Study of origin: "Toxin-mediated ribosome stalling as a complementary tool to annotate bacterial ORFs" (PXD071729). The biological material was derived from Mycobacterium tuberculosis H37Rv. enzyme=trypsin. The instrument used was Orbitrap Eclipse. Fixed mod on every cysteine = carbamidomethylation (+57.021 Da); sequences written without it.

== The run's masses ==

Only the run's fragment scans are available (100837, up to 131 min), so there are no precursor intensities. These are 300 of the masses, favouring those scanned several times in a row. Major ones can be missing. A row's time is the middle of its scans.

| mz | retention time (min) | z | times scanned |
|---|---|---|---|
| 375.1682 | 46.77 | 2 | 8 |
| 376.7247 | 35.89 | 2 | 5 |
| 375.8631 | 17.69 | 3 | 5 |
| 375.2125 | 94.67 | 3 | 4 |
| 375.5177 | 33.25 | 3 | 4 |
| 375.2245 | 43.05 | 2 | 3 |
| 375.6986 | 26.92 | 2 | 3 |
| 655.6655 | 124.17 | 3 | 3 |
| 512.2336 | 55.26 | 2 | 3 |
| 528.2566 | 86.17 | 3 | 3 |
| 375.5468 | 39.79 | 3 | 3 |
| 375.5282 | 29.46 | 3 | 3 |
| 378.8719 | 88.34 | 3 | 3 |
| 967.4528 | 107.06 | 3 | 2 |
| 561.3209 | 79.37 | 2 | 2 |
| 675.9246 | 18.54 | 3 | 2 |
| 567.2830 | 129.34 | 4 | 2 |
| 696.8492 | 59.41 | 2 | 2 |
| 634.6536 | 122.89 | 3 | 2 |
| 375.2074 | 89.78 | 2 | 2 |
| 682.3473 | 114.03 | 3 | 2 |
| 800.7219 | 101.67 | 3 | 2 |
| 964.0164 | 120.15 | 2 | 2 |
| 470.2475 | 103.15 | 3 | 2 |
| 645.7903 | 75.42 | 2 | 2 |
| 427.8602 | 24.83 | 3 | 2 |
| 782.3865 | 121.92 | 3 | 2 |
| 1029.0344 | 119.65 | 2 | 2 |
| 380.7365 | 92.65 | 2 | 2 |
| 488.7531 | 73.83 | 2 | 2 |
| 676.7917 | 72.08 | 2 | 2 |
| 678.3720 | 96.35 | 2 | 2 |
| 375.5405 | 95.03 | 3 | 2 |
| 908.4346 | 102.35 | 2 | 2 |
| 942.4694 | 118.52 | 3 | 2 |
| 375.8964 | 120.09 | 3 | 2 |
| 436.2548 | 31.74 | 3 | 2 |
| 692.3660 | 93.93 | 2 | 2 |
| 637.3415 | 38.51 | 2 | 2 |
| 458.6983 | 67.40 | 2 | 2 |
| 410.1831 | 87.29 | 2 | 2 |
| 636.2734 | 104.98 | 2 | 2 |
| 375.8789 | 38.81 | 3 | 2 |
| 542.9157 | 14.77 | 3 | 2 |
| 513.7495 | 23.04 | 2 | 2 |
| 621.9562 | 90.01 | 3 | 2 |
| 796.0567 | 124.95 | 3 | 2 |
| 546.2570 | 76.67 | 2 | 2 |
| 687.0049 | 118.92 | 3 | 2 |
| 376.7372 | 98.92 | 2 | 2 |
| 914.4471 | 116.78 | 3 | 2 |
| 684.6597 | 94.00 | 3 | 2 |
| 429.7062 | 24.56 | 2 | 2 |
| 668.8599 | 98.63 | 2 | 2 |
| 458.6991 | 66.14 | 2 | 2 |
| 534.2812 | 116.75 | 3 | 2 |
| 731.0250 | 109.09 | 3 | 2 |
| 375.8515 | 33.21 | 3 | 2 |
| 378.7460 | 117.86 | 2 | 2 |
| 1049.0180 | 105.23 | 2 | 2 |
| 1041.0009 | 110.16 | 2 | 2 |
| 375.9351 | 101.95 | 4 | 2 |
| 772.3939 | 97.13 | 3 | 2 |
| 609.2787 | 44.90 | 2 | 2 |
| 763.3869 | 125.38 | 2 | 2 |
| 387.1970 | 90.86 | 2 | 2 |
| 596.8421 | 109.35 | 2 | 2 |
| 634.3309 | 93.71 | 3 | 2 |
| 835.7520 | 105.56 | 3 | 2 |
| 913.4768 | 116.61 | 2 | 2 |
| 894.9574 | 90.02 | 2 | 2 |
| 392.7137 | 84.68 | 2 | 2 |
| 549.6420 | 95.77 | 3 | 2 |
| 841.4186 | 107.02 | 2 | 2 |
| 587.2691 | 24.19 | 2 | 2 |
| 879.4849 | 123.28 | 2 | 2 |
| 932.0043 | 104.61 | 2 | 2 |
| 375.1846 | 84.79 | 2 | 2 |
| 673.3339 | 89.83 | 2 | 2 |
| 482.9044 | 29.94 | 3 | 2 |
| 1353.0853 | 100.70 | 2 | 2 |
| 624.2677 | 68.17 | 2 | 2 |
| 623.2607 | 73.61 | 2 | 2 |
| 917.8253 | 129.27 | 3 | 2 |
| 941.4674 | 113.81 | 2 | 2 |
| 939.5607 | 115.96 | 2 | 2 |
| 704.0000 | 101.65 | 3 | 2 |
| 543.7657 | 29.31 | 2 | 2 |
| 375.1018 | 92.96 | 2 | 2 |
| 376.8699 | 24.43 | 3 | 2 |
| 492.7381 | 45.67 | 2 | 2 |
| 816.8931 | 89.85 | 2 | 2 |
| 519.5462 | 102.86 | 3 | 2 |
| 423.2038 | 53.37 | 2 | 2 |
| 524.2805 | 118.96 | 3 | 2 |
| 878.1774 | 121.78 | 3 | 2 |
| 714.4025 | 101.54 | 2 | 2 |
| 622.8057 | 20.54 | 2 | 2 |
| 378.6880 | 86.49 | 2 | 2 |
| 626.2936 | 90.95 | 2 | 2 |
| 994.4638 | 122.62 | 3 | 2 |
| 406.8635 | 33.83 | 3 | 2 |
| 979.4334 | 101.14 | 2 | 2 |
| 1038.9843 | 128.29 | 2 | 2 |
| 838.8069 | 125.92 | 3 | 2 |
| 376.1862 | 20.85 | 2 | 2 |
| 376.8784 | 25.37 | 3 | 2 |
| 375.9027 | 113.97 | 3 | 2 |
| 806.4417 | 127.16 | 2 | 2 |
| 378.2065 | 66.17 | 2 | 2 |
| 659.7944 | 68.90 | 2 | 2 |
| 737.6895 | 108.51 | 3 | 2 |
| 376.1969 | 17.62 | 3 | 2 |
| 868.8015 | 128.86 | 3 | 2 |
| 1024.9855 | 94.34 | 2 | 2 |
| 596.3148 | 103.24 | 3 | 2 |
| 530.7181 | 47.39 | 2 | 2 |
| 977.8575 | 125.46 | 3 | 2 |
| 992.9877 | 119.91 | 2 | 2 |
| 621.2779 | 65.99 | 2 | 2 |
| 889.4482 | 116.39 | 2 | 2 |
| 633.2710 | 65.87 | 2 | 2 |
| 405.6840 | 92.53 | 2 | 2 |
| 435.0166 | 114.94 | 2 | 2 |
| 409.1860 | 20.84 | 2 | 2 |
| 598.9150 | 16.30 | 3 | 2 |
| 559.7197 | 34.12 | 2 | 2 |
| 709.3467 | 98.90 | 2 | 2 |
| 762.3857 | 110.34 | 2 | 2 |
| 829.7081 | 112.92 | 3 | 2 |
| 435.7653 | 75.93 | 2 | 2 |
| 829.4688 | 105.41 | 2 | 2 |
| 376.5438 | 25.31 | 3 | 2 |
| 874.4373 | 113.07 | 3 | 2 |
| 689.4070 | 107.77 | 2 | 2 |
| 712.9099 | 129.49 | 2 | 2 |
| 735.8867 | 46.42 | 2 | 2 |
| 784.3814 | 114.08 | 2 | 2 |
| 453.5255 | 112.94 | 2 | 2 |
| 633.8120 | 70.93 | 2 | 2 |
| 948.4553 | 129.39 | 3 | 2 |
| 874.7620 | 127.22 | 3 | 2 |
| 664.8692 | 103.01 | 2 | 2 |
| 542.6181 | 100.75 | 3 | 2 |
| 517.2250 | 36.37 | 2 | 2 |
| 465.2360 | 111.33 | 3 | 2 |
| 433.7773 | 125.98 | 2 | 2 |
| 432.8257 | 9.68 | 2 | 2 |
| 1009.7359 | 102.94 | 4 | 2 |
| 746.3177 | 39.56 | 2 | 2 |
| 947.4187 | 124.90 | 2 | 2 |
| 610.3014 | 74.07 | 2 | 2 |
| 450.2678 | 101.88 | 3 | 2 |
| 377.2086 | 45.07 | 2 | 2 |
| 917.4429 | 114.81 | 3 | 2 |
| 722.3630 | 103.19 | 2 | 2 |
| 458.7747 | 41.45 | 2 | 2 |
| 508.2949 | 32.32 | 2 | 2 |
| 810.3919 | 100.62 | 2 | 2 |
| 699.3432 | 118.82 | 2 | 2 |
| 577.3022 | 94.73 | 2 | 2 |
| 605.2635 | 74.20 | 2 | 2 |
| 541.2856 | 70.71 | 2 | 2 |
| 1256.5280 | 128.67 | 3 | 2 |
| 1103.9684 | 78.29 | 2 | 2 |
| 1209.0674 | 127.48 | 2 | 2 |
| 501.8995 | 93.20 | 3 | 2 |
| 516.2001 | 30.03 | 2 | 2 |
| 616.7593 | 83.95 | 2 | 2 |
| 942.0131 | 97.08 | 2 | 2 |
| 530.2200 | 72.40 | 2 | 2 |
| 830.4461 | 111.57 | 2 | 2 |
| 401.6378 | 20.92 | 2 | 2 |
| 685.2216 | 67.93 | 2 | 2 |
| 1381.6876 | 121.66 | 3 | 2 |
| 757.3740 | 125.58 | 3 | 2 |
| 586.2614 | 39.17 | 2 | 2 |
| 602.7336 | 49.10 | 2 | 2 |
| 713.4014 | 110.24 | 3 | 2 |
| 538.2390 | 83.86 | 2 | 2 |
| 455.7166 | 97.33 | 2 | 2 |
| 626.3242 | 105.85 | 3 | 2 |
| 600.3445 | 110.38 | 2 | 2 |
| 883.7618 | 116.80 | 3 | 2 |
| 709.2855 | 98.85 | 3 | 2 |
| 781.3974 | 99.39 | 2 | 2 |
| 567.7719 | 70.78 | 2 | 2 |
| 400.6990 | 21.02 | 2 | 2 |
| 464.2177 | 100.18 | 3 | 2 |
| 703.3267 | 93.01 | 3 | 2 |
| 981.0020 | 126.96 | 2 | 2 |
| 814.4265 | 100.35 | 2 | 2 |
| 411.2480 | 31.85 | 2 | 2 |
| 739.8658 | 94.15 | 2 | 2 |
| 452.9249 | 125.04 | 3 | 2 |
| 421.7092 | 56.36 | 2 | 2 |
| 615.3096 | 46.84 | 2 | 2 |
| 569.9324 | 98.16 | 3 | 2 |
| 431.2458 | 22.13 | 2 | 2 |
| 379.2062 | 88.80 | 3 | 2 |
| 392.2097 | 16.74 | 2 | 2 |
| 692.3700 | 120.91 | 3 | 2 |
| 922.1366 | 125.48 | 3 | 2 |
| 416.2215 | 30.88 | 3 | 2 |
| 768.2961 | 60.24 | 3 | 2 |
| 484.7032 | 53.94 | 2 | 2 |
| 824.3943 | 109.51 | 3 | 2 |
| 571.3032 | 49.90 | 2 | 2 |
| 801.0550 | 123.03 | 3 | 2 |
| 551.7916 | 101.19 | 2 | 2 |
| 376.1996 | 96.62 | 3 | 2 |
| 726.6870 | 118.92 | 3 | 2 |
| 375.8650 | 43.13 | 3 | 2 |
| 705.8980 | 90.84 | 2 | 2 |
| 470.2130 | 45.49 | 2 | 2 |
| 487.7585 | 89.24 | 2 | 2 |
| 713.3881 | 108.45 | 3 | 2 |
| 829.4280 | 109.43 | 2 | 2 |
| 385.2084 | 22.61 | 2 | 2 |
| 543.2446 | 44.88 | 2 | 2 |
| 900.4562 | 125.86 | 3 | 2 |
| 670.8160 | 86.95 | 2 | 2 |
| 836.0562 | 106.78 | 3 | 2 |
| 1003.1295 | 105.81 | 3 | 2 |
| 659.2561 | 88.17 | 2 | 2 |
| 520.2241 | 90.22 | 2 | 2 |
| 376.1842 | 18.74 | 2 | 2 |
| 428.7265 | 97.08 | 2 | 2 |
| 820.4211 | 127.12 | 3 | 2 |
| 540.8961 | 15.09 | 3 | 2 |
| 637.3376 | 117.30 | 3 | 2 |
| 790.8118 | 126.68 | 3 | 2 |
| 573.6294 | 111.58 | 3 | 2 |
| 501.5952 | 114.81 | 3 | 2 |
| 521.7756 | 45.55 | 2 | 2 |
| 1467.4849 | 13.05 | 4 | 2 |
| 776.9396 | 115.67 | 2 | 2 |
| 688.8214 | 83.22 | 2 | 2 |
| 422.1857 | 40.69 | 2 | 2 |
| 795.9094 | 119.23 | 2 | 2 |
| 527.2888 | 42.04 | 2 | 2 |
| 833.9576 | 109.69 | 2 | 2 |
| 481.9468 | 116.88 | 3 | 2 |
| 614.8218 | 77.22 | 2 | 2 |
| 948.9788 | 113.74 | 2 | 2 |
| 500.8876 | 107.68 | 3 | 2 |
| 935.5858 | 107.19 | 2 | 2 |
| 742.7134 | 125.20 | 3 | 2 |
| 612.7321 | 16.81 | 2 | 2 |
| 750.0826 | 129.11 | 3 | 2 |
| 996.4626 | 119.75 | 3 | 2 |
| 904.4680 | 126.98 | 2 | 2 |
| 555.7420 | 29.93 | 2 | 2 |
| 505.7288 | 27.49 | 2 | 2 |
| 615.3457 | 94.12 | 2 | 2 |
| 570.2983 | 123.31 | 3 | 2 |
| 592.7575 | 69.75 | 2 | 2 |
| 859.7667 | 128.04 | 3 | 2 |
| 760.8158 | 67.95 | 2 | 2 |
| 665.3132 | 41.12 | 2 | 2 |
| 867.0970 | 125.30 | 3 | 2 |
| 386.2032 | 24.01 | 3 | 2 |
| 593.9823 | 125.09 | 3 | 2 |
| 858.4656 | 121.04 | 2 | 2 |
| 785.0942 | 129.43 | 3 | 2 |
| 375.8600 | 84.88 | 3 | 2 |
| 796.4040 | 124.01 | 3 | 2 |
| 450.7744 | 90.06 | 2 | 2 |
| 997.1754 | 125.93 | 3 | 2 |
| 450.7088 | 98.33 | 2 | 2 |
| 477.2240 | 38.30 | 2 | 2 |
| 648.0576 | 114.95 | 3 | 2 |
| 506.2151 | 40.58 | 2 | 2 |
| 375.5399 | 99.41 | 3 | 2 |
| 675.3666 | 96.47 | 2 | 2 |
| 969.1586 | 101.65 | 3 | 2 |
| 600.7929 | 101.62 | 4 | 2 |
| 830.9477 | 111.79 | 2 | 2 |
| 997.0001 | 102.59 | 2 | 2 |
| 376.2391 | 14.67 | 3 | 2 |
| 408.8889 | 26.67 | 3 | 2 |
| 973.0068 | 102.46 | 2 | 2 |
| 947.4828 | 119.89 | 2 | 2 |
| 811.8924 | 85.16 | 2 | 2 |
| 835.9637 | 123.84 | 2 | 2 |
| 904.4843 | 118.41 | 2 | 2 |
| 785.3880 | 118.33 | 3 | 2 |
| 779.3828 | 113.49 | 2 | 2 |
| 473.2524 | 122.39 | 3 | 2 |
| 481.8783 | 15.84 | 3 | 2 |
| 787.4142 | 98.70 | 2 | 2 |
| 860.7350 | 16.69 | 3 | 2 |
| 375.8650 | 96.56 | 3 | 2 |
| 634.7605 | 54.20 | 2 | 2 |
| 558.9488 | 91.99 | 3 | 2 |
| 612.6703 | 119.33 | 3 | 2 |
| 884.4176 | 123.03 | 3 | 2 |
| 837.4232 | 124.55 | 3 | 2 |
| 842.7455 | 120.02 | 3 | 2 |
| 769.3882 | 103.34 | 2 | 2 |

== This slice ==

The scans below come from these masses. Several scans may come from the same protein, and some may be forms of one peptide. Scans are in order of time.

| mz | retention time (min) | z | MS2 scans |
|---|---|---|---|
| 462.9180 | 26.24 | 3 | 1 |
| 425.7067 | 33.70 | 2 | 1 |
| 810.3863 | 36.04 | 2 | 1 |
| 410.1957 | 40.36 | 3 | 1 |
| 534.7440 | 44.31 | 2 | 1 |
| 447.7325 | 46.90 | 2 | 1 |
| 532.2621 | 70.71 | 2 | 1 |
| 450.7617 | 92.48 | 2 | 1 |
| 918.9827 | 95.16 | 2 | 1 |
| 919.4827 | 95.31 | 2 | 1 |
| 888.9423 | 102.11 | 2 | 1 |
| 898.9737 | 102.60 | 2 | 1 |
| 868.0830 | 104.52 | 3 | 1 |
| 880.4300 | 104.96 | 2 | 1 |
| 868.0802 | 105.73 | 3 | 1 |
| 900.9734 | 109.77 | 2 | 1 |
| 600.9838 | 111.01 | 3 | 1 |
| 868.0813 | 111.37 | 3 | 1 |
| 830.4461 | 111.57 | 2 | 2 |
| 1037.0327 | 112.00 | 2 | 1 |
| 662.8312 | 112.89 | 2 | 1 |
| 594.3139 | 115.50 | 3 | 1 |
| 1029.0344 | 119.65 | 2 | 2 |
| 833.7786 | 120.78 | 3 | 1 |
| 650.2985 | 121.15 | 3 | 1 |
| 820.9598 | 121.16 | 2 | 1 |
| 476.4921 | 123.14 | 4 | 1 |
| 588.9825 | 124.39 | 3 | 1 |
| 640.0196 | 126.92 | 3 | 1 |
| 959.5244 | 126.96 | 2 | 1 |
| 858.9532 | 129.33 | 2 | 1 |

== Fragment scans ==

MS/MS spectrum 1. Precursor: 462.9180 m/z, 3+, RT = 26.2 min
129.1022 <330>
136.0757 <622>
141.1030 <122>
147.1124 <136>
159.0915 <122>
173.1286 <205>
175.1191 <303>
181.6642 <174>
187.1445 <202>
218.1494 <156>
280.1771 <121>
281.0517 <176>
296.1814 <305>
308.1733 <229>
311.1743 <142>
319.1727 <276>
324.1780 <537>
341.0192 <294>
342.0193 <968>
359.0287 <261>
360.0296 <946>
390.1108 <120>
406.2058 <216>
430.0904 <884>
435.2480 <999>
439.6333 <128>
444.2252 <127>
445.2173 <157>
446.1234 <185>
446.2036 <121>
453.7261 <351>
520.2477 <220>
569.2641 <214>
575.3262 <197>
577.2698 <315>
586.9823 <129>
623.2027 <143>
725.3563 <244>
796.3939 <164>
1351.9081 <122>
Proposed peptide: no confident match

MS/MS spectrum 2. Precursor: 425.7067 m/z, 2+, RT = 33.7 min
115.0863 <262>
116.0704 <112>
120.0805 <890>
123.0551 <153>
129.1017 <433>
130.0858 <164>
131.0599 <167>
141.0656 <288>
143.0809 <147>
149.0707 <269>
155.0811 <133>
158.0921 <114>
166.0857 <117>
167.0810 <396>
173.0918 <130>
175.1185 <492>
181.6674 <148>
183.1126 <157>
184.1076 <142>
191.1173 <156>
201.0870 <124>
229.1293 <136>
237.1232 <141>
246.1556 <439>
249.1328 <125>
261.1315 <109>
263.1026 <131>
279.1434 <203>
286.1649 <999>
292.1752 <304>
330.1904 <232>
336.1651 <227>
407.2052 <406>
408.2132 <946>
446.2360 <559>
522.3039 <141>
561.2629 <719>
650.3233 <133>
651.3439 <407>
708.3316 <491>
Proposed peptide: AAFDAEAR (prob. 99%)
Annotation: 175.1185 (y1) | 246.1556 (y2) | 446.2360 (y4) | 561.2629 (y5) | 708.3316 (y6) | 143.0809 (b2) | 158.0921 (y1-17) | 229.1293 (y2-17) | 115.0863 (a2) | 120.0805 (imm F)

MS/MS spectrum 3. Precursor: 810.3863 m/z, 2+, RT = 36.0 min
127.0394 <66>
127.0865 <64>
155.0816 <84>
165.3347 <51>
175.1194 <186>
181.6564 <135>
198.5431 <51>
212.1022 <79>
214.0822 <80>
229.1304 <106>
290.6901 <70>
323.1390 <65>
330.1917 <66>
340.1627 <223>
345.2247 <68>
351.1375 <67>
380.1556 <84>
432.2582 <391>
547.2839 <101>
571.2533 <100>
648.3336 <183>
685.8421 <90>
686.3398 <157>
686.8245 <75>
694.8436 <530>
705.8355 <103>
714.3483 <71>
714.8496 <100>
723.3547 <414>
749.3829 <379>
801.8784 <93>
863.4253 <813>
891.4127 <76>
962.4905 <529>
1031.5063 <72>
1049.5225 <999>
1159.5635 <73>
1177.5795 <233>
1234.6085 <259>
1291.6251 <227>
Proposed peptide: SSGPGGQSVNTTDSAVR (prob. 99%)
Annotation: 175.1194 (y1) | 345.2247 (y3) | 432.2582 (y4) | 547.2839 (y5) | 648.3336 (y6) | 749.3829 (y7) | 863.4253 (y8) | 962.4905 (y9) | 1049.5225 (y10) | 1177.5795 (y11) | 1234.6085 (y12) | 1291.6251 (y13) | 694.8436 (y14^2) | 723.3547 (y15^2) | 571.2533 (b7) | 1031.5063 (y10-18) | 1159.5635 (y11-18) | 685.8421 (y14-18^2) | 686.3398 (y14-17^2) | 714.3483 (y15-18^2) | 714.8496 (y15-17^2) | 214.0822 (b3-18) | 801.8784 (precursor-17^2) | 127.0865 (int GP-28) | 155.0816 (int GP) | 212.1022 (int GPG) | 340.1627 (int PGGQ)

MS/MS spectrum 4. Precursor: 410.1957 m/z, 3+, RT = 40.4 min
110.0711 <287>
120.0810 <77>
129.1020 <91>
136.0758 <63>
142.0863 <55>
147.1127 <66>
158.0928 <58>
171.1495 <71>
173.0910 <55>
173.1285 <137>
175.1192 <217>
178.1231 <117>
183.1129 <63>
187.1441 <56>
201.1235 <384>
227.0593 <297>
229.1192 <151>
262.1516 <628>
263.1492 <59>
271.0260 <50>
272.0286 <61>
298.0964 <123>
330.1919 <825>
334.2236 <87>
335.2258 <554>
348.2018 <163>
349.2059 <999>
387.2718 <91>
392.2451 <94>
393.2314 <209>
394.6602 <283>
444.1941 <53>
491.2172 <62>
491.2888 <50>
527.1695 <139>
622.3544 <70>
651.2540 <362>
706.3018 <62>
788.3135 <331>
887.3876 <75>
Proposed peptide: IDLVHCNDSR (prob. 99%)
Annotation: 175.1192 (y1) | 262.1516 (y2) | 491.2172 (y4) | 651.2540 (y5) | 788.3135 (y6) | 394.6602 (y6^2) | 887.3876 (y7) | 444.1941 (y7^2) | 229.1192 (b2) | 158.0928 (y1-17) | 201.1235 (a2) | 527.1695 (int HCND) | 110.0711 (imm H)

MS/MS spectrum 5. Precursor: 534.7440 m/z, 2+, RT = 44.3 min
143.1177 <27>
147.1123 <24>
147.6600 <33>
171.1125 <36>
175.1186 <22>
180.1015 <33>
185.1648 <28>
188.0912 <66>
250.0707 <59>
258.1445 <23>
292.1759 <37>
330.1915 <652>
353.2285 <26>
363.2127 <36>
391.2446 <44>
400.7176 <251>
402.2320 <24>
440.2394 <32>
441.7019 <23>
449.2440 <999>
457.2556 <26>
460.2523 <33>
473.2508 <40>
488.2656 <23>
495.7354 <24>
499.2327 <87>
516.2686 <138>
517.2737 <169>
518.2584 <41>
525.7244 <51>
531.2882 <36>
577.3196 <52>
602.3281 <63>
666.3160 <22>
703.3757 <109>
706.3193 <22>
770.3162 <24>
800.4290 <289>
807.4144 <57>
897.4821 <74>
Proposed peptide: NALSTEM(+15.99)MR (prob. 50%); NALSTEMM(+15.99)R (prob. 40%)
Annotation for the first candidate: 175.1186 (y1) | 770.3162 (y6) | 706.3193 (y6-64)
Another precursor seems to contribute: VAPPTAAEVGR (2+, m/z 534.30): 171.1125 (b2) | 460.2523 (y4) | 531.2882 (y5) | 602.3281 (y6) | 703.3757 (y7) | 800.4290 (y8) | 897.4821 (y9)

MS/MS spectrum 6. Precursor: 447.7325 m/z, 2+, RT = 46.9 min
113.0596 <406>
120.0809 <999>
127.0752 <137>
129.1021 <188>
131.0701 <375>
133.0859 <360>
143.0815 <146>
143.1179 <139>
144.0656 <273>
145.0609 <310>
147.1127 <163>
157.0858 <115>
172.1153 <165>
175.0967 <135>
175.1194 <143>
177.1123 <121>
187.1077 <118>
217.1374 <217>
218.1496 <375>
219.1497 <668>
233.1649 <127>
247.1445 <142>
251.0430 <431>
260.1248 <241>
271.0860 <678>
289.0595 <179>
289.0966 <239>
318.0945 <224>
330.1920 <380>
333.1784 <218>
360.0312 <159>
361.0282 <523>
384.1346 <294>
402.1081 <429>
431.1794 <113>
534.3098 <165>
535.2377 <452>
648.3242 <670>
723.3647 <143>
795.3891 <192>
Proposed peptide: VFLSDDAK (prob. 99%)
Annotation: 147.1127 (y1) | 218.1496 (y2) | 333.1784 (y3) | 535.2377 (y5) | 648.3242 (y6) | 795.3891 (y7) | 247.1445 (b2) | 129.1021 (y1-18) | 431.1794 (y4-17) | 219.1497 (a2) | 318.0945 (int SDD) | 120.0809 (imm F)

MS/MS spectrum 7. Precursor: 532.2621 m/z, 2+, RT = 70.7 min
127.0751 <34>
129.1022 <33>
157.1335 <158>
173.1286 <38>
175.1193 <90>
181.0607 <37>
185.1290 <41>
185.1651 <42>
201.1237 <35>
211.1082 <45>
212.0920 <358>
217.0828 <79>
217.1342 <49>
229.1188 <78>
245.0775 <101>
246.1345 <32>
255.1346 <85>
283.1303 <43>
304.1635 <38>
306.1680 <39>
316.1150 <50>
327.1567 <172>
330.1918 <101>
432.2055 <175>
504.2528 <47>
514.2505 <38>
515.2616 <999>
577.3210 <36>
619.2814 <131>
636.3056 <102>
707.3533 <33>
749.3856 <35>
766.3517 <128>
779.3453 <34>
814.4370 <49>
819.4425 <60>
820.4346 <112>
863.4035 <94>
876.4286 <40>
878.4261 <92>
Proposed peptide: ISPFDNQSR (prob. 99%)
Annotation: 175.1193 (y1) | 504.2528 (y4) | 619.2814 (y5) | 766.3517 (y6) | 863.4035 (y7) | 432.2055 (y7^2) | 201.1237 (b2) | 173.1286 (a2)

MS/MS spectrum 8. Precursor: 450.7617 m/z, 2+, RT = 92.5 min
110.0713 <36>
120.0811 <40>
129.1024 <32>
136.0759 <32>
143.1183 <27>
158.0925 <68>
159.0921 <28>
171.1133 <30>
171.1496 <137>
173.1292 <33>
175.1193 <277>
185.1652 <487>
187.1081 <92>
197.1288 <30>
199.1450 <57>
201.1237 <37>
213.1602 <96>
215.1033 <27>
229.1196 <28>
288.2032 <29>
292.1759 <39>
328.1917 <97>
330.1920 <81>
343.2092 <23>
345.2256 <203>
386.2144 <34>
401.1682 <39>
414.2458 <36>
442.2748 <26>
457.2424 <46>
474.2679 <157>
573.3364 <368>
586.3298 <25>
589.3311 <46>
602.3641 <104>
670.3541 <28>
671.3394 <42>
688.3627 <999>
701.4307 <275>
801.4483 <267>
Proposed peptide: VLDVEGLR (prob. 99%)
Annotation: 175.1193 (y1) | 288.2032 (y2) | 345.2256 (y3) | 474.2679 (y4) | 573.3364 (y5) | 688.3627 (y6) | 801.4483 (y7) | 213.1602 (b2) | 158.0925 (y1-17) | 457.2424 (y4-17) | 670.3541 (y6-18) | 671.3394 (y6-17) | 185.1652 (a2) | 143.1183 (int GL-28) | 171.1133 (int GL) | 187.1081 (int DV-28) | 201.1237 (int LD-28) | 215.1033 (int DV) | 229.1196 (int LD) | 401.1682 (int DVEG)

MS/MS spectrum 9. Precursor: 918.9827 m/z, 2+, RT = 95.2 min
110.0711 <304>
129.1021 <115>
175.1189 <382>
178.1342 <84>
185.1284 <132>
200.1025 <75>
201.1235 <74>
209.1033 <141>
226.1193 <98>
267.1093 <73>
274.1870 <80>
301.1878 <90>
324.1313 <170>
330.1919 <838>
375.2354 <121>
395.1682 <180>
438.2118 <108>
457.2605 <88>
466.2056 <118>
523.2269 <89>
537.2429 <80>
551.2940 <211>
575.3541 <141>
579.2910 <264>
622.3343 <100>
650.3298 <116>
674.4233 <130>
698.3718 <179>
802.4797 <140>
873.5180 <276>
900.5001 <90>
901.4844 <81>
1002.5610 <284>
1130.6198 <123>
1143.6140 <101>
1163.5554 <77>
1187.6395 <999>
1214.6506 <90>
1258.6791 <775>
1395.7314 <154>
Proposed peptide: LAAGEHAGQEAQVTVTVR (prob. 99%)
Annotation: 175.1189 (y1) | 274.1870 (y2) | 375.2354 (y3) | 575.3541 (y5) | 674.4233 (y6) | 802.4797 (y7) | 873.5180 (y8) | 1002.5610 (y9) | 1130.6198 (y10) | 1187.6395 (y11) | 1258.6791 (y12) | 1395.7314 (y13) | 698.3718 (y13^2) | 185.1284 (b2) | 579.2910 (b6) | 650.3298 (b7) | 1163.5554 (b12) | 551.2940 (a6) | 622.3343 (a7) | 200.1025 (int AQ) | 201.1235 (int VT) | 209.1033 (int HA) | 267.1093 (int EH) | 324.1313 (int GEH) | 395.1682 (int AGEH) | 110.0711 (imm H)

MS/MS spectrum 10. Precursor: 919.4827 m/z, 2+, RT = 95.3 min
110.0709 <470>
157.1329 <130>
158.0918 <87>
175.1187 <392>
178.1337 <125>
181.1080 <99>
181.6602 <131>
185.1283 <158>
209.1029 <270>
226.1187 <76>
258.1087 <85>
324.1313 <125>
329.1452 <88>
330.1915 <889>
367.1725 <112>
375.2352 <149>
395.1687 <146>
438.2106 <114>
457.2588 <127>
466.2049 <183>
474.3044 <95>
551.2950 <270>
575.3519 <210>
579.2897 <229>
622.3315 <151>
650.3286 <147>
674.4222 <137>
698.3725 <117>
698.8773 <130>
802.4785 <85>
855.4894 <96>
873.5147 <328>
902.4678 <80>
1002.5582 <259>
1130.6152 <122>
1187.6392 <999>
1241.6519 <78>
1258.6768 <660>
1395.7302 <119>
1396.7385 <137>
Proposed peptide: LAAGEHAGQEAQVTVTVR with an M+1 precursor (prob. 99%)
Annotation: 175.1187 (y1) | 375.2352 (y3) | 474.3044 (y4) | 575.3519 (y5) | 674.4222 (y6) | 802.4785 (y7) | 873.5147 (y8) | 1002.5582 (y9) | 1130.6152 (y10) | 1187.6392 (y11) | 1258.6768 (y12) | 1395.7302 (y13) | 698.3725 (y13^2) | 185.1283 (b2) | 579.2897 (b6) | 650.3286 (b7) | 158.0918 (y1-17) | 1241.6519 (y12-17) | 157.1329 (a2) | 551.2950 (a6) | 622.3315 (a7) | 181.1080 (int HA-28) | 209.1029 (int HA) | 258.1087 (int QE) | 324.1313 (int GEH) | 329.1452 (int QEA) | 395.1687 (int AGEH) | 110.0709 (imm H) | 698.8773 (y13^2+i) | 1396.7385 (y13+i)

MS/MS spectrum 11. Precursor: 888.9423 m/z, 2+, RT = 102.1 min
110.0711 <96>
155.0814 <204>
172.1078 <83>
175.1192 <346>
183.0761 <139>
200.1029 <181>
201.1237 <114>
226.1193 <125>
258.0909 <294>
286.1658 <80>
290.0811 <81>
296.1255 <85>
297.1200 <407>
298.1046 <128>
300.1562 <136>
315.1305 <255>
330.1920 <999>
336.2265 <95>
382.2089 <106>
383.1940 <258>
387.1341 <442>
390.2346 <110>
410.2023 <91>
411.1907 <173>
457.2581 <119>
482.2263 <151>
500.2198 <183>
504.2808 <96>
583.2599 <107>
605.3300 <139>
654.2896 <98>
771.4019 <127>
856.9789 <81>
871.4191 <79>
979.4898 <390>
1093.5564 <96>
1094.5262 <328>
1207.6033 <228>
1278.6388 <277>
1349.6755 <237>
Proposed peptide: QADIAALDCTLTTVER (prob. 99%)
Annotation: 175.1192 (y1) | 504.2808 (y4) | 605.3300 (y5) | 979.4898 (y8) | 1094.5262 (y9) | 1207.6033 (y10) | 1278.6388 (y11) | 1349.6755 (y12) | 200.1029 (b2) | 315.1305 (b3) | 183.0761 (b2-17) | 297.1200 (b3-18) | 298.1046 (b3-17) | 410.2023 (b4-18) | 411.1907 (b4-17) | 482.2263 (b5-17) | 172.1078 (a2) | 201.1237 (int TV) | 300.1562 (int ADI)

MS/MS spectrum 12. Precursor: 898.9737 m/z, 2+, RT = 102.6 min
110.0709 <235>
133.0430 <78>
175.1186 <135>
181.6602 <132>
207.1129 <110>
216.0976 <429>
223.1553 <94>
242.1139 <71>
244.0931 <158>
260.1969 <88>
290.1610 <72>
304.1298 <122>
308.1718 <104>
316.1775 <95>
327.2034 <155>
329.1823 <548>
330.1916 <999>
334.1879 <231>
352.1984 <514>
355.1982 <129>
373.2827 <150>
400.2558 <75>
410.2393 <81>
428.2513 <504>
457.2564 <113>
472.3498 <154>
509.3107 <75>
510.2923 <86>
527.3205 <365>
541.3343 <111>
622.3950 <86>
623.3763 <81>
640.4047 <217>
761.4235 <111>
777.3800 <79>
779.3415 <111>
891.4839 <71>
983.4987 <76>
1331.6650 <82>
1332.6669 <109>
Proposed peptide: LTHIPSGIVVTCQNEK with an M+1 precursor (prob. 50%); something unlisted (prob. 50%)
Annotation: 779.3415 (y6) | 1331.6650 (y12) | 352.1984 (b3) | 410.2393 (b8^2) | 509.3107 (b10^2) | 334.1879 (b3-18) | 110.0709 (imm H) | 133.0430 (imm C(cam)) | 1332.6669 (y12+i)

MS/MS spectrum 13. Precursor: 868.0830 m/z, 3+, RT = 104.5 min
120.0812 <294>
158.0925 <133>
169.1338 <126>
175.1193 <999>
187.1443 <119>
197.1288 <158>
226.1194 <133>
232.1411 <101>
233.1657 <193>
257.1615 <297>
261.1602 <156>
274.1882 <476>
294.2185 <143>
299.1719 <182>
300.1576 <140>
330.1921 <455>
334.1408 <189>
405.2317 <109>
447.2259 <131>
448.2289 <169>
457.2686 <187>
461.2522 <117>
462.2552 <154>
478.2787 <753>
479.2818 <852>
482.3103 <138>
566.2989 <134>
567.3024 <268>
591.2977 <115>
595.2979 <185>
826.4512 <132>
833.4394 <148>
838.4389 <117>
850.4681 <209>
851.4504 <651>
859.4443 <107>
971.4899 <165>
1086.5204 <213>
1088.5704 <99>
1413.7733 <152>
Proposed peptide: AAVEAATVTDSDGNTIDTSEFFGKR (prob. 60%); something unlisted (prob. 40%)
Annotation: 175.1193 (y1) | 971.4899 (y8) | 1086.5204 (y9) | 158.0925 (y1-17) | 591.2977 (y10-18^2) | 300.1576 (int AVE) | 120.0812 (imm F)

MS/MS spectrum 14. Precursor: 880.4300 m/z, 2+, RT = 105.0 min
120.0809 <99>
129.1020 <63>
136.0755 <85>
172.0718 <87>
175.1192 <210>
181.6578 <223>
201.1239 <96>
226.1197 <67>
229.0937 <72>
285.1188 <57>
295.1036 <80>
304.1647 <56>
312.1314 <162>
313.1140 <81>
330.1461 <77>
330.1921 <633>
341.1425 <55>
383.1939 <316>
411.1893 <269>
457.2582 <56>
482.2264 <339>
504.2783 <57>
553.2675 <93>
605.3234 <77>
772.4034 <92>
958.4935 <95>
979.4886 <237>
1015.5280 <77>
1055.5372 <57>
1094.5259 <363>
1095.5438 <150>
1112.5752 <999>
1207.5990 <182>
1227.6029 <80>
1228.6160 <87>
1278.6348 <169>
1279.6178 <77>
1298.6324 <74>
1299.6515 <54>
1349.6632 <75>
Compared with scan 11, the neutral mass is about 17.02 Da lighter. Shared peaks include that scan's y1, y4, y5, y8, y9, y10, y11 and y12.
Proposed peptide: (-17.03)-QADIAALDCTLTTVER (prob. 99%)
Annotation: 175.1192 (y1) | 304.1647 (y2) | 504.2783 (y4) | 605.3234 (y5) | 979.4886 (y8) | 1094.5259 (y9) | 1207.5990 (y10) | 1278.6348 (y11) | 1349.6632 (y12) | 411.1893 (b4) | 482.2264 (b5) | 553.2675 (b6) | 383.1939 (a4)

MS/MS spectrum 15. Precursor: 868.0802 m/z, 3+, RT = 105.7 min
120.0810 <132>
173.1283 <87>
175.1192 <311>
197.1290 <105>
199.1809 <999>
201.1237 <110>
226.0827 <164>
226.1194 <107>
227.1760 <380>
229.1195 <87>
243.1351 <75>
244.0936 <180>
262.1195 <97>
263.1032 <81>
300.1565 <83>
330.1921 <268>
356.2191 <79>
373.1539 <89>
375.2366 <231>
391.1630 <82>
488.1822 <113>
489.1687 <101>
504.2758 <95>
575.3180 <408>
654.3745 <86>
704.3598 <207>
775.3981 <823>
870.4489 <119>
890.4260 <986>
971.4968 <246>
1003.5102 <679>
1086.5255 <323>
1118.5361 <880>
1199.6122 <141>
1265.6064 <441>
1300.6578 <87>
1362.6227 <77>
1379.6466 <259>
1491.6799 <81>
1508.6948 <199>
Proposed peptide: AAVEAATVTDSDGNTIDTSEFFGKR (prob. 90%)
Annotation: 175.1192 (y1) | 654.3745 (y5) | 870.4489 (y7) | 971.4968 (y8) | 1086.5255 (y9) | 1199.6122 (y10) | 1300.6578 (y11) | 120.0810 (imm F)
Another precursor seems to contribute: LIENFDIDAEAESLR (2+, m/z 867.93): 227.1760 (b2) | 356.2191 (b3) | 375.2366 (y3) | 504.2758 (y4) | 575.3180 (y5) | 704.3598 (y6) | 775.3981 (y7) | 890.4260 (y8) | 1003.5102 (y9) | 1118.5361 (y10) | 1265.6064 (y11) | 1379.6466 (y12) | 1508.6948 (y13)

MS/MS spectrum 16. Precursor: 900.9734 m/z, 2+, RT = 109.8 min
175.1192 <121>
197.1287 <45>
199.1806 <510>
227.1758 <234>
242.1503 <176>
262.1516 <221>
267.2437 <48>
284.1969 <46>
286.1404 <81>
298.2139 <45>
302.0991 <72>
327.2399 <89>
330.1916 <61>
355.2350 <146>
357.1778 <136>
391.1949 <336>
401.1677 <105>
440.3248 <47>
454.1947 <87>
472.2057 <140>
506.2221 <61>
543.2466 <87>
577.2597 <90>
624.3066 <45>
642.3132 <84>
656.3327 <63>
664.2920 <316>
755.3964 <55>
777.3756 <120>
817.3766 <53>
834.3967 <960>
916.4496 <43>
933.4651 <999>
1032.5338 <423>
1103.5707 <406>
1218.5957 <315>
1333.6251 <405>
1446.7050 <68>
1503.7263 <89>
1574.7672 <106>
Proposed peptide: LIAGLDDAVVGLSADESR (prob. 99%)
Annotation: 175.1192 (y1) | 262.1516 (y2) | 391.1949 (y3) | 506.2221 (y4) | 577.2597 (y5) | 664.2920 (y6) | 777.3756 (y7) | 834.3967 (y8) | 933.4651 (y9) | 1032.5338 (y10) | 1103.5707 (y11) | 1218.5957 (y12) | 1333.6251 (y13) | 1446.7050 (y14) | 1503.7263 (y15) | 1574.7672 (y16) | 227.1758 (b2) | 298.2139 (b3) | 355.2350 (b4) | 817.3766 (y8-17) | 199.1806 (a2) | 327.2399 (a4) | 242.1503 (int IAG) | 286.1404 (int GLD) | 302.0991 (int DDA) | 357.1778 (int AGLD) | 401.1677 (int GLDD)

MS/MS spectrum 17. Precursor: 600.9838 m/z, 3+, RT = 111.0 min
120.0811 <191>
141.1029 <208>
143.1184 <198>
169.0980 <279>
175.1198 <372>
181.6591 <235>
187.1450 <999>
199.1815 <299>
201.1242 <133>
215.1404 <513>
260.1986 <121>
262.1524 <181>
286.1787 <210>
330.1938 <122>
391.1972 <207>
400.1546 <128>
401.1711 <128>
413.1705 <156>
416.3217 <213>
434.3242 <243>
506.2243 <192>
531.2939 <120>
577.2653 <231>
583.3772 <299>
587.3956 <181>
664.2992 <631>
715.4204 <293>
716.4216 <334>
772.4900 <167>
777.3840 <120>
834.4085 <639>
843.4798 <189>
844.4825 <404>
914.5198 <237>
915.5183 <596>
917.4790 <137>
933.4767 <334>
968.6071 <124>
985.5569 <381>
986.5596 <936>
The same neutral mass as scan 16, in a different charge state. The peaks in common include that scan's y2, y3, y4, y5, y6, y7, y8 and y9.
Proposed peptide: LIAGLDDAVVGLSADESR (prob. 99%)
Annotation: 175.1198 (y1) | 262.1524 (y2) | 391.1972 (y3) | 506.2243 (y4) | 577.2653 (y5) | 664.2992 (y6) | 777.3840 (y7) | 834.4085 (y8) | 933.4767 (y9) | 199.1815 (a2) | 401.1711 (int GLDD)
Another precursor seems to contribute: TLAAQLANELR (2+, m/z 600.34): 215.1404 (b2) | 286.1787 (b3) | 531.2939 (y4) | 715.4204 (y6) | 843.4798 (y7) | 914.5198 (y8) | 985.5569 (y9)

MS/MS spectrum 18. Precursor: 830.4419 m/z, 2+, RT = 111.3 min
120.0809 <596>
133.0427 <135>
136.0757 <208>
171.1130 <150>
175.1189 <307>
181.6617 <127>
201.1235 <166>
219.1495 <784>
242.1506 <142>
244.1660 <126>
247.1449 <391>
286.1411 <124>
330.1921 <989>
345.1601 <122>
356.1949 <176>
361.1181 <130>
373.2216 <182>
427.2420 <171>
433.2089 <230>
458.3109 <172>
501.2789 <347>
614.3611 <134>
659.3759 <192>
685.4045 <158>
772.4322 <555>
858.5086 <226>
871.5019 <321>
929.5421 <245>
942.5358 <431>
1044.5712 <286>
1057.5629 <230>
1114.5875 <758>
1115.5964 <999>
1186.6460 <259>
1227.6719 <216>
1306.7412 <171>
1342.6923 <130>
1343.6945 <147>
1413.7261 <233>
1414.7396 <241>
Proposed peptide: FVADLGDAVSALGAPTR (prob. 99%)
Annotation: 175.1189 (y1) | 373.2216 (y3) | 501.2789 (y5) | 614.3611 (y6) | 685.4045 (y7) | 772.4322 (y8) | 871.5019 (y9) | 942.5358 (y10) | 1057.5629 (y11) | 1114.5875 (y12) | 1227.6719 (y13) | 1342.6923 (y14) | 1413.7261 (y15) | 247.1449 (b2) | 433.2089 (b4) | 356.1949 (y3-17) | 427.2420 (y9-18^2) | 219.1495 (a2) | 171.1130 (int VA) | 242.1506 (int ALG) | 286.1411 (int VAD) | 120.0809 (imm F) | 1115.5964 (y12+i) | 1343.6945 (y14+i) | 1414.7396 (y15+i)

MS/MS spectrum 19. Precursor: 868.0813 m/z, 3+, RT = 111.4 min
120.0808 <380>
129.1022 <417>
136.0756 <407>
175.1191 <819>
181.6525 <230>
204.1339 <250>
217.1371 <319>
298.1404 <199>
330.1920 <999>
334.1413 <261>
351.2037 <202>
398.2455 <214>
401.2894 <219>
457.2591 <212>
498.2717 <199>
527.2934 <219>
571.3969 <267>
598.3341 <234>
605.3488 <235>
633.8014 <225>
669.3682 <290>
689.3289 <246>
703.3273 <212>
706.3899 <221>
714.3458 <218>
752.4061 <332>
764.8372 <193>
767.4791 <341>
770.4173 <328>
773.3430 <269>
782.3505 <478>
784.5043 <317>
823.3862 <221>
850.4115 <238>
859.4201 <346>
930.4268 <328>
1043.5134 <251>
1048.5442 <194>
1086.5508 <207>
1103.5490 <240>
Proposed peptide: RAAVEAATVTDSDGNTIDTSEFFGK (prob. 90%)
Annotation: 204.1339 (y2) | 351.2037 (y3) | 498.2717 (y4) | 714.3458 (y6) | 930.4268 (y8) | 1043.5134 (y9) | 527.2934 (b5) | 598.3341 (b6) | 669.3682 (b7) | 770.4173 (b8) | 129.1022 (y1-18) | 752.4061 (b8-18) | 120.0808 (imm F)

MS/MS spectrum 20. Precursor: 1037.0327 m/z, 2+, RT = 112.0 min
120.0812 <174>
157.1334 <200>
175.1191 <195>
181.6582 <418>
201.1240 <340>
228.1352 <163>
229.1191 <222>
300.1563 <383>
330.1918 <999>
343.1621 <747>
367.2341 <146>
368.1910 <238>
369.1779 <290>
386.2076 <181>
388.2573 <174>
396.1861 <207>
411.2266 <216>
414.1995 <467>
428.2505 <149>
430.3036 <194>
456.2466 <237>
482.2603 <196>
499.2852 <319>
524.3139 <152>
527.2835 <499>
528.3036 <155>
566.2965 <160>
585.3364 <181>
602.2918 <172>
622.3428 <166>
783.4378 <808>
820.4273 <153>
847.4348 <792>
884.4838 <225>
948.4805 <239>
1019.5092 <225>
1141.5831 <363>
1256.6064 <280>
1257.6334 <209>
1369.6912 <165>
Proposed peptide: GGIDLAILDGEATPTGGM(+15.99)GIAK (prob. 90%)
Annotation: 388.2573 (y4) | 847.4348 (y9) | 948.4805 (y10) | 1019.5092 (y11) | 228.1352 (b3) | 343.1621 (b4) | 456.2466 (b5) | 527.2835 (b6) | 201.1240 (y2-17) | 585.3364 (y7-64) | 783.4378 (y9-64) | 884.4838 (y10-64) | 1141.5831 (y13-64) | 1256.6064 (y14-64) | 1369.6912 (y15-64) | 428.2505 (a5) | 499.2852 (a6) | 300.1563 (int DLA)

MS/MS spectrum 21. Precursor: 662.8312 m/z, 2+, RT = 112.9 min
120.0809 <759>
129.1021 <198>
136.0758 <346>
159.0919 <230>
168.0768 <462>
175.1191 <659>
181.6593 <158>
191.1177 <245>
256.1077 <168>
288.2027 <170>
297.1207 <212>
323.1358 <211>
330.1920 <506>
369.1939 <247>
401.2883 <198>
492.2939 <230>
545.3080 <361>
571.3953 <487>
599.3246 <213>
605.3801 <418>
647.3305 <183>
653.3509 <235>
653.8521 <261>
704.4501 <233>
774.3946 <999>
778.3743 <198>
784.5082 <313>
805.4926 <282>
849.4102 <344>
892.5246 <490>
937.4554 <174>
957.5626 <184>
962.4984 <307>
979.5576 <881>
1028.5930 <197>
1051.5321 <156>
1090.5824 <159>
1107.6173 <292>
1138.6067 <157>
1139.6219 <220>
Proposed peptide: WSLYPMGGSAVR with an M+1 precursor (prob. 80%); something unlisted (prob. 20%)
Annotation: 175.1191 (y1) | 774.3946 (y8) | 937.4554 (y9) | 647.3305 (b5) | 778.3743 (b6) | 256.1077 (b2-18) | 369.1939 (b3-18) | 136.0758 (imm Y) | 159.0919 (imm W)

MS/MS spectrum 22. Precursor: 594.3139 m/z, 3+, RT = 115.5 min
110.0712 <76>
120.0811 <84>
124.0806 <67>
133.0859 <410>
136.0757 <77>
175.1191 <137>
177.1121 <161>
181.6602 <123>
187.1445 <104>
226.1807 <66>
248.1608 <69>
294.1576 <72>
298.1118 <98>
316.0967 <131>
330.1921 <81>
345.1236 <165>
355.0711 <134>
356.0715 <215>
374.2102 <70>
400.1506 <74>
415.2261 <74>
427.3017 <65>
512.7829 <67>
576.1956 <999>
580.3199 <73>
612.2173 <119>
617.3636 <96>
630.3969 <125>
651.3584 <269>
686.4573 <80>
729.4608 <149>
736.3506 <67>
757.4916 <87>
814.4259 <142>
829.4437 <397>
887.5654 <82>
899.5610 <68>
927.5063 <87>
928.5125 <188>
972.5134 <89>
Proposed peptide: EM(+15.99)GLIGHVVPDGQALTK (prob. 90%)
Annotation: 248.1608 (y2) | 617.3636 (y6) | 829.4437 (y8) | 415.2261 (y8^2) | 928.5125 (y9) | 316.0967 (b3-18) | 736.3506 (b7-18) | 110.0712 (imm H)

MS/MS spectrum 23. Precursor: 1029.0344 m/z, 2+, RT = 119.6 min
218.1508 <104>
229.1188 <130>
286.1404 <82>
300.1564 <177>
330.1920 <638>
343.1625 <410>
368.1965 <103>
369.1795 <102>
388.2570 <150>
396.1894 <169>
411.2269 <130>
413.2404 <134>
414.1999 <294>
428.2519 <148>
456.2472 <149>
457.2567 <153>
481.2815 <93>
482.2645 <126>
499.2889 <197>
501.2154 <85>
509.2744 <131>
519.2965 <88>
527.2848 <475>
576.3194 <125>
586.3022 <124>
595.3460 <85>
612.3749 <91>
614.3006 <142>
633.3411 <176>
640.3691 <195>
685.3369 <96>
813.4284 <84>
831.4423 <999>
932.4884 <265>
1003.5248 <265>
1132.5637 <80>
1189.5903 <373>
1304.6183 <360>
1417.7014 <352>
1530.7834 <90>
Against scan 20, this peptide measures about 16.00 Da lighter. Recurring here: scan 20's b4, b5, b6 and y4. Moved by the same mass: scan 20's y9 to 831.4423, y10 to 932.4884, y11 to 1003.5248.
Proposed peptide: GGIDLAILDGEATPTGGMGIAK (prob. 99%)
Annotation: 218.1508 (y2) | 388.2570 (y4) | 519.2965 (y5) | 576.3194 (y6) | 633.3411 (y7) | 831.4423 (y9) | 932.4884 (y10) | 1003.5248 (y11) | 1132.5637 (y12) | 1189.5903 (y13) | 1304.6183 (y14) | 1417.7014 (y15) | 1530.7834 (y16) | 343.1625 (b4) | 456.2472 (b5) | 527.2848 (b6) | 640.3691 (b7) | 813.4284 (y9-18) | 509.2744 (b6-18) | 428.2519 (a5) | 499.2889 (a6) | 612.3749 (a7) | 229.1188 (int ID) | 286.1404 (int GID) | 300.1564 (int DLA) | 413.2404 (int IDLA) | 501.2154 (int PTGGMG)

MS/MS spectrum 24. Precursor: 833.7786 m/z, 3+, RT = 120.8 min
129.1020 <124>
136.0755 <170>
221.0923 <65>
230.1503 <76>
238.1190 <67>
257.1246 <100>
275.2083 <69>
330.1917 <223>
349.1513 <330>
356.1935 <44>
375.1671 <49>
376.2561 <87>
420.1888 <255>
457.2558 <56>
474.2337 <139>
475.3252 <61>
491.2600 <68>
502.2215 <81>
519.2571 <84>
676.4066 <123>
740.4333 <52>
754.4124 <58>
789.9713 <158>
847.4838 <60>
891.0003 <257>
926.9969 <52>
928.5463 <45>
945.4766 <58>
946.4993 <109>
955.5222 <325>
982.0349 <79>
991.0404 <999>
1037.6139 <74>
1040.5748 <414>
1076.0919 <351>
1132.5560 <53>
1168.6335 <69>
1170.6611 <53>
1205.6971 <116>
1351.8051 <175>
Proposed peptide: YGQAVAESDVQPLGRPNIEVTKK (prob. 99%)
Annotation: 275.2083 (y2) | 376.2561 (y3) | 475.3252 (y4) | 928.5463 (y8) | 1351.8051 (y12) | 676.4066 (y12^2) | 740.4333 (y13^2) | 789.9713 (y14^2) | 847.4838 (y15^2) | 891.0003 (y16^2) | 955.5222 (y17^2) | 991.0404 (y18^2) | 1040.5748 (y19^2) | 1076.0919 (y20^2) | 1168.6335 (y22^2) | 221.0923 (b2) | 349.1513 (b3) | 420.1888 (b4) | 519.2571 (b5) | 129.1020 (y1-18) | 982.0349 (y18-18^2) | 491.2600 (a5) | 230.1503 (int TK) | 257.1246 (int GQA) | 356.1935 (int GQAV) | 136.0755 (imm Y)

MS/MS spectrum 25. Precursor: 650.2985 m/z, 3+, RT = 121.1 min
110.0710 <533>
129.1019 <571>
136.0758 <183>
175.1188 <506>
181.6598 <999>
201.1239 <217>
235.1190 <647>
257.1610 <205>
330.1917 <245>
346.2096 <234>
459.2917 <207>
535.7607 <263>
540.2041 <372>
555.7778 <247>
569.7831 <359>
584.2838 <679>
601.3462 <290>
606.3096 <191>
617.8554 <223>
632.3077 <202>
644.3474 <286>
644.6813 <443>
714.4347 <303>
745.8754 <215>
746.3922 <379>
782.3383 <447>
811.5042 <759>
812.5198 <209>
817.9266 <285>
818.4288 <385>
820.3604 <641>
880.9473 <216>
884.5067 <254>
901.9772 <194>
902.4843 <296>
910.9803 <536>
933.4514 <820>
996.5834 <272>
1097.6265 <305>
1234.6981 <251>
Proposed peptide: LEHEASDPHLWDDQTR (prob. 90%)
Annotation: 175.1188 (y1) | 820.3604 (y6) | 933.4514 (y7) | 535.7607 (y8^2) | 584.2838 (y9^2) | 782.3383 (b7) | 110.0710 (imm H)

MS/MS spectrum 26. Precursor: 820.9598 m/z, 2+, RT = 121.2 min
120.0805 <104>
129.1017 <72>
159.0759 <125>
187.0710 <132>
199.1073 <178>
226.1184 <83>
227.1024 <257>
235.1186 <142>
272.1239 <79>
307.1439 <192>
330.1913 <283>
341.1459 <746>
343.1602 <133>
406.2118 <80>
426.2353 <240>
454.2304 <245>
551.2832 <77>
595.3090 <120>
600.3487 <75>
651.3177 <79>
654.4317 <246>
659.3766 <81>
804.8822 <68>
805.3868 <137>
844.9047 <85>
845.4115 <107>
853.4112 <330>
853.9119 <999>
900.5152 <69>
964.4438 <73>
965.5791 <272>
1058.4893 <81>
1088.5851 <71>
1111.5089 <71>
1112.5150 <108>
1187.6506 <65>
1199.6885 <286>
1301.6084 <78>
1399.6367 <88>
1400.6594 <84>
Proposed peptide: AEAAVPHPVDPIVLGR (prob. 90%)
Annotation: 654.4317 (y6) | 965.5791 (y9) | 1199.6885 (y11) | 600.3487 (y11^2) | 272.1239 (b3) | 343.1602 (b4)

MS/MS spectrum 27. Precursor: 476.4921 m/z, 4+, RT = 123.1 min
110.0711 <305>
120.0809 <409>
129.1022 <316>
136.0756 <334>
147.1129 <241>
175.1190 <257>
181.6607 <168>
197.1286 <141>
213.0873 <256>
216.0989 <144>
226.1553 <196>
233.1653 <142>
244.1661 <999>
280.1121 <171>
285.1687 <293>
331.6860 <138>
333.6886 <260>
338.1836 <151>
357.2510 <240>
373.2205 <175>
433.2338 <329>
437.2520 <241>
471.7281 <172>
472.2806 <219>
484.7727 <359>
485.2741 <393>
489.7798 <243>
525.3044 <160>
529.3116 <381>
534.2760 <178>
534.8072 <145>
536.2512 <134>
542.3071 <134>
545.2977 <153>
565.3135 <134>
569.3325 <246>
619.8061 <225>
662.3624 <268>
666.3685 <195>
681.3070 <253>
Proposed peptide: VPDAGHLVHDEAPQVYR (prob. 90%)
Annotation: 175.1190 (y1) | 338.1836 (y2) | 437.2520 (y3) | 565.3135 (y4) | 662.3624 (y5) | 331.6860 (y5^2) | 197.1286 (b2) | 110.0711 (imm H) | 136.0756 (imm Y)

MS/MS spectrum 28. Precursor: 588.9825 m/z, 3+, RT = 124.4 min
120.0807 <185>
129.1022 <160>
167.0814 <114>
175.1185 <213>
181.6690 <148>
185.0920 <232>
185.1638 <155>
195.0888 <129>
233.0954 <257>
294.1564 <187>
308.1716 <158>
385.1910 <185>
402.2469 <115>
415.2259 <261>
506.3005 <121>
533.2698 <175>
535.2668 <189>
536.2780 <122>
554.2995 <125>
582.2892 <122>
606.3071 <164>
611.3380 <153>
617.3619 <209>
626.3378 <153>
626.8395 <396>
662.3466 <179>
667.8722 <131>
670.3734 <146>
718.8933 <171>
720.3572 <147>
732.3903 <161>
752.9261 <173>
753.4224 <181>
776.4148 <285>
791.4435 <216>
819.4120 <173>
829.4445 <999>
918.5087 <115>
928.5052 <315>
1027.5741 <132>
Against scan 22, the neutral mass is about 15.99 Da lighter. Shared peaks include scan 22's y6, y8, y8^2 and y9.
Proposed peptide: EMGLIGHVVPDGQALTK (prob. 99%)
Annotation: 617.3619 (y6) | 732.3903 (y7) | 829.4445 (y8) | 415.2259 (y8^2) | 928.5052 (y9) | 1027.5741 (y10) | 611.3380 (y12^2) | 667.8722 (y13^2) | 752.9261 (y15^2) | 129.1022 (y1-18) | 720.3572 (b7-18) | 819.4120 (b8-18) | 233.0954 (a2) | 294.1564 (int GHV) | 308.1716 (int IGH) | 582.2892 (int PDGQAL) | 753.4224 (y15^2+i)

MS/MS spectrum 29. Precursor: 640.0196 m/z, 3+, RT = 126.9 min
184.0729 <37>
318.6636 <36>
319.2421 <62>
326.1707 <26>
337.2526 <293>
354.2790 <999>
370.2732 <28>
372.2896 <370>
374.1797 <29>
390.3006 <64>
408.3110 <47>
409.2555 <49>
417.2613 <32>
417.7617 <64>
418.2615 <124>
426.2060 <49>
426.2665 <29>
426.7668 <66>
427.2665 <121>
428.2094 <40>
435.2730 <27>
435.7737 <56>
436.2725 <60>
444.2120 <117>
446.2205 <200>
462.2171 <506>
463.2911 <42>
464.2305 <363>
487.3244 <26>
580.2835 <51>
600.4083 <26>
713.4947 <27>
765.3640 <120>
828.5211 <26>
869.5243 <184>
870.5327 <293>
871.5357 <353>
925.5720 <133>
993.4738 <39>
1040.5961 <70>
Proposed peptide: HANLGSGQIDPDLLVAAVK (prob. 90%)
Annotation: 487.3244 (y5) | 600.4083 (y6) | 713.4947 (y7) | 828.5211 (y8) | 925.5720 (y9) | 463.2911 (y9^2) | 1040.5961 (y10) | 580.2835 (b6) | 765.3640 (b8) | 993.4738 (b10) | 374.1797 (b8-18^2)

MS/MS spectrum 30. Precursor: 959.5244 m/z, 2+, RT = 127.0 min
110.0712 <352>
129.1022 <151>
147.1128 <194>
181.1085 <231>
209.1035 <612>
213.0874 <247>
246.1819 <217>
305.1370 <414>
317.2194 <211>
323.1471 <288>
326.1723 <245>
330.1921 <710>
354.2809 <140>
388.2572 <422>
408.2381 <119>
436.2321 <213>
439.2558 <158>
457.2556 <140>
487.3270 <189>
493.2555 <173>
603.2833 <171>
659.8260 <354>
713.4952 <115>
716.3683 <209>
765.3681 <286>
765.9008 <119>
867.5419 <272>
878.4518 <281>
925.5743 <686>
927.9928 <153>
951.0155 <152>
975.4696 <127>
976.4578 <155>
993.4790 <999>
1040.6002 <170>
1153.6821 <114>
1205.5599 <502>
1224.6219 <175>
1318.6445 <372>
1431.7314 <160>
The same neutral mass as scan 29, in a different charge state and at about the same time. The peaks in common include scan 29's b8, b10, y5, y7, y9 and y10.
Proposed peptide: HANLGSGQIDPDLLVAAVK (prob. 99%)
Annotation: 147.1128 (y1) | 246.1819 (y2) | 317.2194 (y3) | 388.2572 (y4) | 487.3270 (y5) | 713.4952 (y7) | 925.5743 (y9) | 1040.6002 (y10) | 1153.6821 (y11) | 209.1035 (b2) | 323.1471 (b3) | 436.2321 (b4) | 493.2555 (b5) | 765.3681 (b8) | 878.4518 (b9) | 993.4790 (b10) | 1205.5599 (b12) | 603.2833 (b12^2) | 1318.6445 (b13) | 659.8260 (b13^2) | 1431.7314 (b14) | 716.3683 (b14^2) | 765.9008 (b15^2) | 129.1022 (y1-18) | 305.1370 (b3-18) | 975.4696 (b10-18) | 976.4578 (b10-17) | 181.1085 (a2) | 408.2381 (a4) | 951.0155 (precursor-17^2) | 213.0874 (int DP) | 326.1723 (int IDP) | 439.2558 (int PDLL) | 110.0712 (imm H)

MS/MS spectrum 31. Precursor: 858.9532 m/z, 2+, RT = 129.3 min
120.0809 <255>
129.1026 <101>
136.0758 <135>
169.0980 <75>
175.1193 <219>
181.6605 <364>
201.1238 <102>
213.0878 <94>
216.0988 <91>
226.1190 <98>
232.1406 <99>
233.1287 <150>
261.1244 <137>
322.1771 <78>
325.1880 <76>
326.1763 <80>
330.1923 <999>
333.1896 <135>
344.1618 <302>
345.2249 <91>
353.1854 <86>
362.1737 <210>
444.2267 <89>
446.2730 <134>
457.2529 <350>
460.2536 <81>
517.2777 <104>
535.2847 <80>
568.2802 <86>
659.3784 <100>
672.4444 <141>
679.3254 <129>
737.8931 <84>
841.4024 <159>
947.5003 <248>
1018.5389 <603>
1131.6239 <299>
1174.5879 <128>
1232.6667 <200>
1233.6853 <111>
Proposed peptide: (-17.03)-QIPYTLACDLLLTGR (prob. 99%)
Annotation: 175.1193 (y1) | 232.1406 (y2) | 333.1896 (y3) | 446.2730 (y4) | 672.4444 (y6) | 947.5003 (y8) | 1018.5389 (y9) | 1131.6239 (y10) | 1232.6667 (y11) | 322.1771 (b3) | 737.8931 (y13-18^2) | 568.2802 (b5-18) | 344.1618 (int PYT-18) | 362.1737 (int PYT) | 136.0758 (imm Y)

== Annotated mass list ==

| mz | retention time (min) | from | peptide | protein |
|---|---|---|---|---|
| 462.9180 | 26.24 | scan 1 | unassigned | - |
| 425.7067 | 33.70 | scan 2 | AAFDAEAR | tig |
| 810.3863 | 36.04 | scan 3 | SSGPGGQSVNTTDSAVR | prfB |
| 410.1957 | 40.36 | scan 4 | IDLVHCNDSR | end |
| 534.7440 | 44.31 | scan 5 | NALSTEM(+15.99)MR (site uncertain) | echA19 |
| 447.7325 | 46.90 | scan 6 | VFLSDDAK | echA19 |
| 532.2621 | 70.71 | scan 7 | ISPFDNQSR | prfB |
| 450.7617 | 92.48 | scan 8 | VLDVEGLR | prfB |
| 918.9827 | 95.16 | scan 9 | LAAGEHAGQEAQVTVTVR | tig |
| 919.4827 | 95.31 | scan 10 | LAAGEHAGQEAQVTVTVR with an M+1 precursor | tig |
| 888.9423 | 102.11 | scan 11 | QADIAALDCTLTTVER | prfB |
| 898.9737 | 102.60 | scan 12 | LTHIPSGIVVTCQNEK with an M+1 precursor (only a guess) | prfB, if the peptide is right |
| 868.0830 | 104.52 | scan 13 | AAVEAATVTDSDGNTIDTSEFFGKR (uncertain) | tig, if the peptide is right |
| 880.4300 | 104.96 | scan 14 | (-17.03)-QADIAALDCTLTTVER | prfB |
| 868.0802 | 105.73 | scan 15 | AAVEAATVTDSDGNTIDTSEFFGKR | tig |
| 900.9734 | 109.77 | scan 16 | LIAGLDDAVVGLSADESR | tig |
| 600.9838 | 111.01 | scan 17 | LIAGLDDAVVGLSADESR | tig |
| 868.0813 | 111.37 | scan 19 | RAAVEAATVTDSDGNTIDTSEFFGK | tig |
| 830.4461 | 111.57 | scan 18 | FVADLGDAVSALGAPTR | Possible hydrolase (I6YGL1) |
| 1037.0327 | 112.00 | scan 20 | GGIDLAILDGEATPTGGM(+15.99)GIAK | Rv3143 |
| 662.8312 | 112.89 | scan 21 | WSLYPMGGSAVR with an M+1 precursor (uncertain) | echA19, if the peptide is right |
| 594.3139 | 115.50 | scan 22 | EM(+15.99)GLIGHVVPDGQALTK | echA19 |
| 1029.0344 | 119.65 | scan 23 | GGIDLAILDGEATPTGGMGIAK | Rv3143 |
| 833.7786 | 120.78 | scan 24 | YGQAVAESDVQPLGRPNIEVTKK | tig |
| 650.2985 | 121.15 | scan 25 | LEHEASDPHLWDDQTR | prfB |
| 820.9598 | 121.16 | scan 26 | AEAAVPHPVDPIVLGR | Rv3143 |
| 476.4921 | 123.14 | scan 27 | VPDAGHLVHDEAPQVYR | Possible hydrolase (I6YGL1) |
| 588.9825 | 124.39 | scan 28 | EMGLIGHVVPDGQALTK | echA19 |
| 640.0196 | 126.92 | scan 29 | HANLGSGQIDPDLLVAAVK | end |
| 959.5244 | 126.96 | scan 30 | HANLGSGQIDPDLLVAAVK | end |
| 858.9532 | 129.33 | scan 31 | (-17.03)-QIPYTLACDLLLTGR | echA19 |

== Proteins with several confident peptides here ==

- Scans 2, 9, 10, 15, 16, 17, 19 and 24: 6 peptides of Trigger factor (tig, P9WG55). These scans cover residues 76-98, 195-212, 218-235, 337-344 and 415-440 of its 466 residues. Scan 13 may belong here too.
- Scans 3, 7, 8, 11, 14 and 25: 5 peptides of Peptide chain release factor 2 (prfB, P9WHG1). These scans cover residues 6-29, 35-50, 205-213 and 247-263 of its 371 residues. Scan 12 may belong here too.
- Scans 4, 29 and 30: 2 peptides of Probable endonuclease 4 (end, P9WQ13). These scans cover residues 187-196 and 206-224 of its 252 residues.
- Scans 5, 6, 22, 28 and 31: 4 peptides of Enoyl-CoA hydratase EchA19 (echA19, O53561). These scans cover residues 30-38, 158-172, 181-197 and 242-249 of its 266 residues. Scan 21 may belong here too.
- Scans 18 and 27: 2 peptides of Possible hydrolase (Rv3591c, I6YGL1). These scans cover residues 69-85 and 229-245 of its 257 residues.
- Scans 20, 23 and 26: 2 peptides of Uncharacterized response regulatory protein Rv3143 (Rv3143, P9WGL7). These scans cover residues 56-77 and 107-122 of its 133 residues.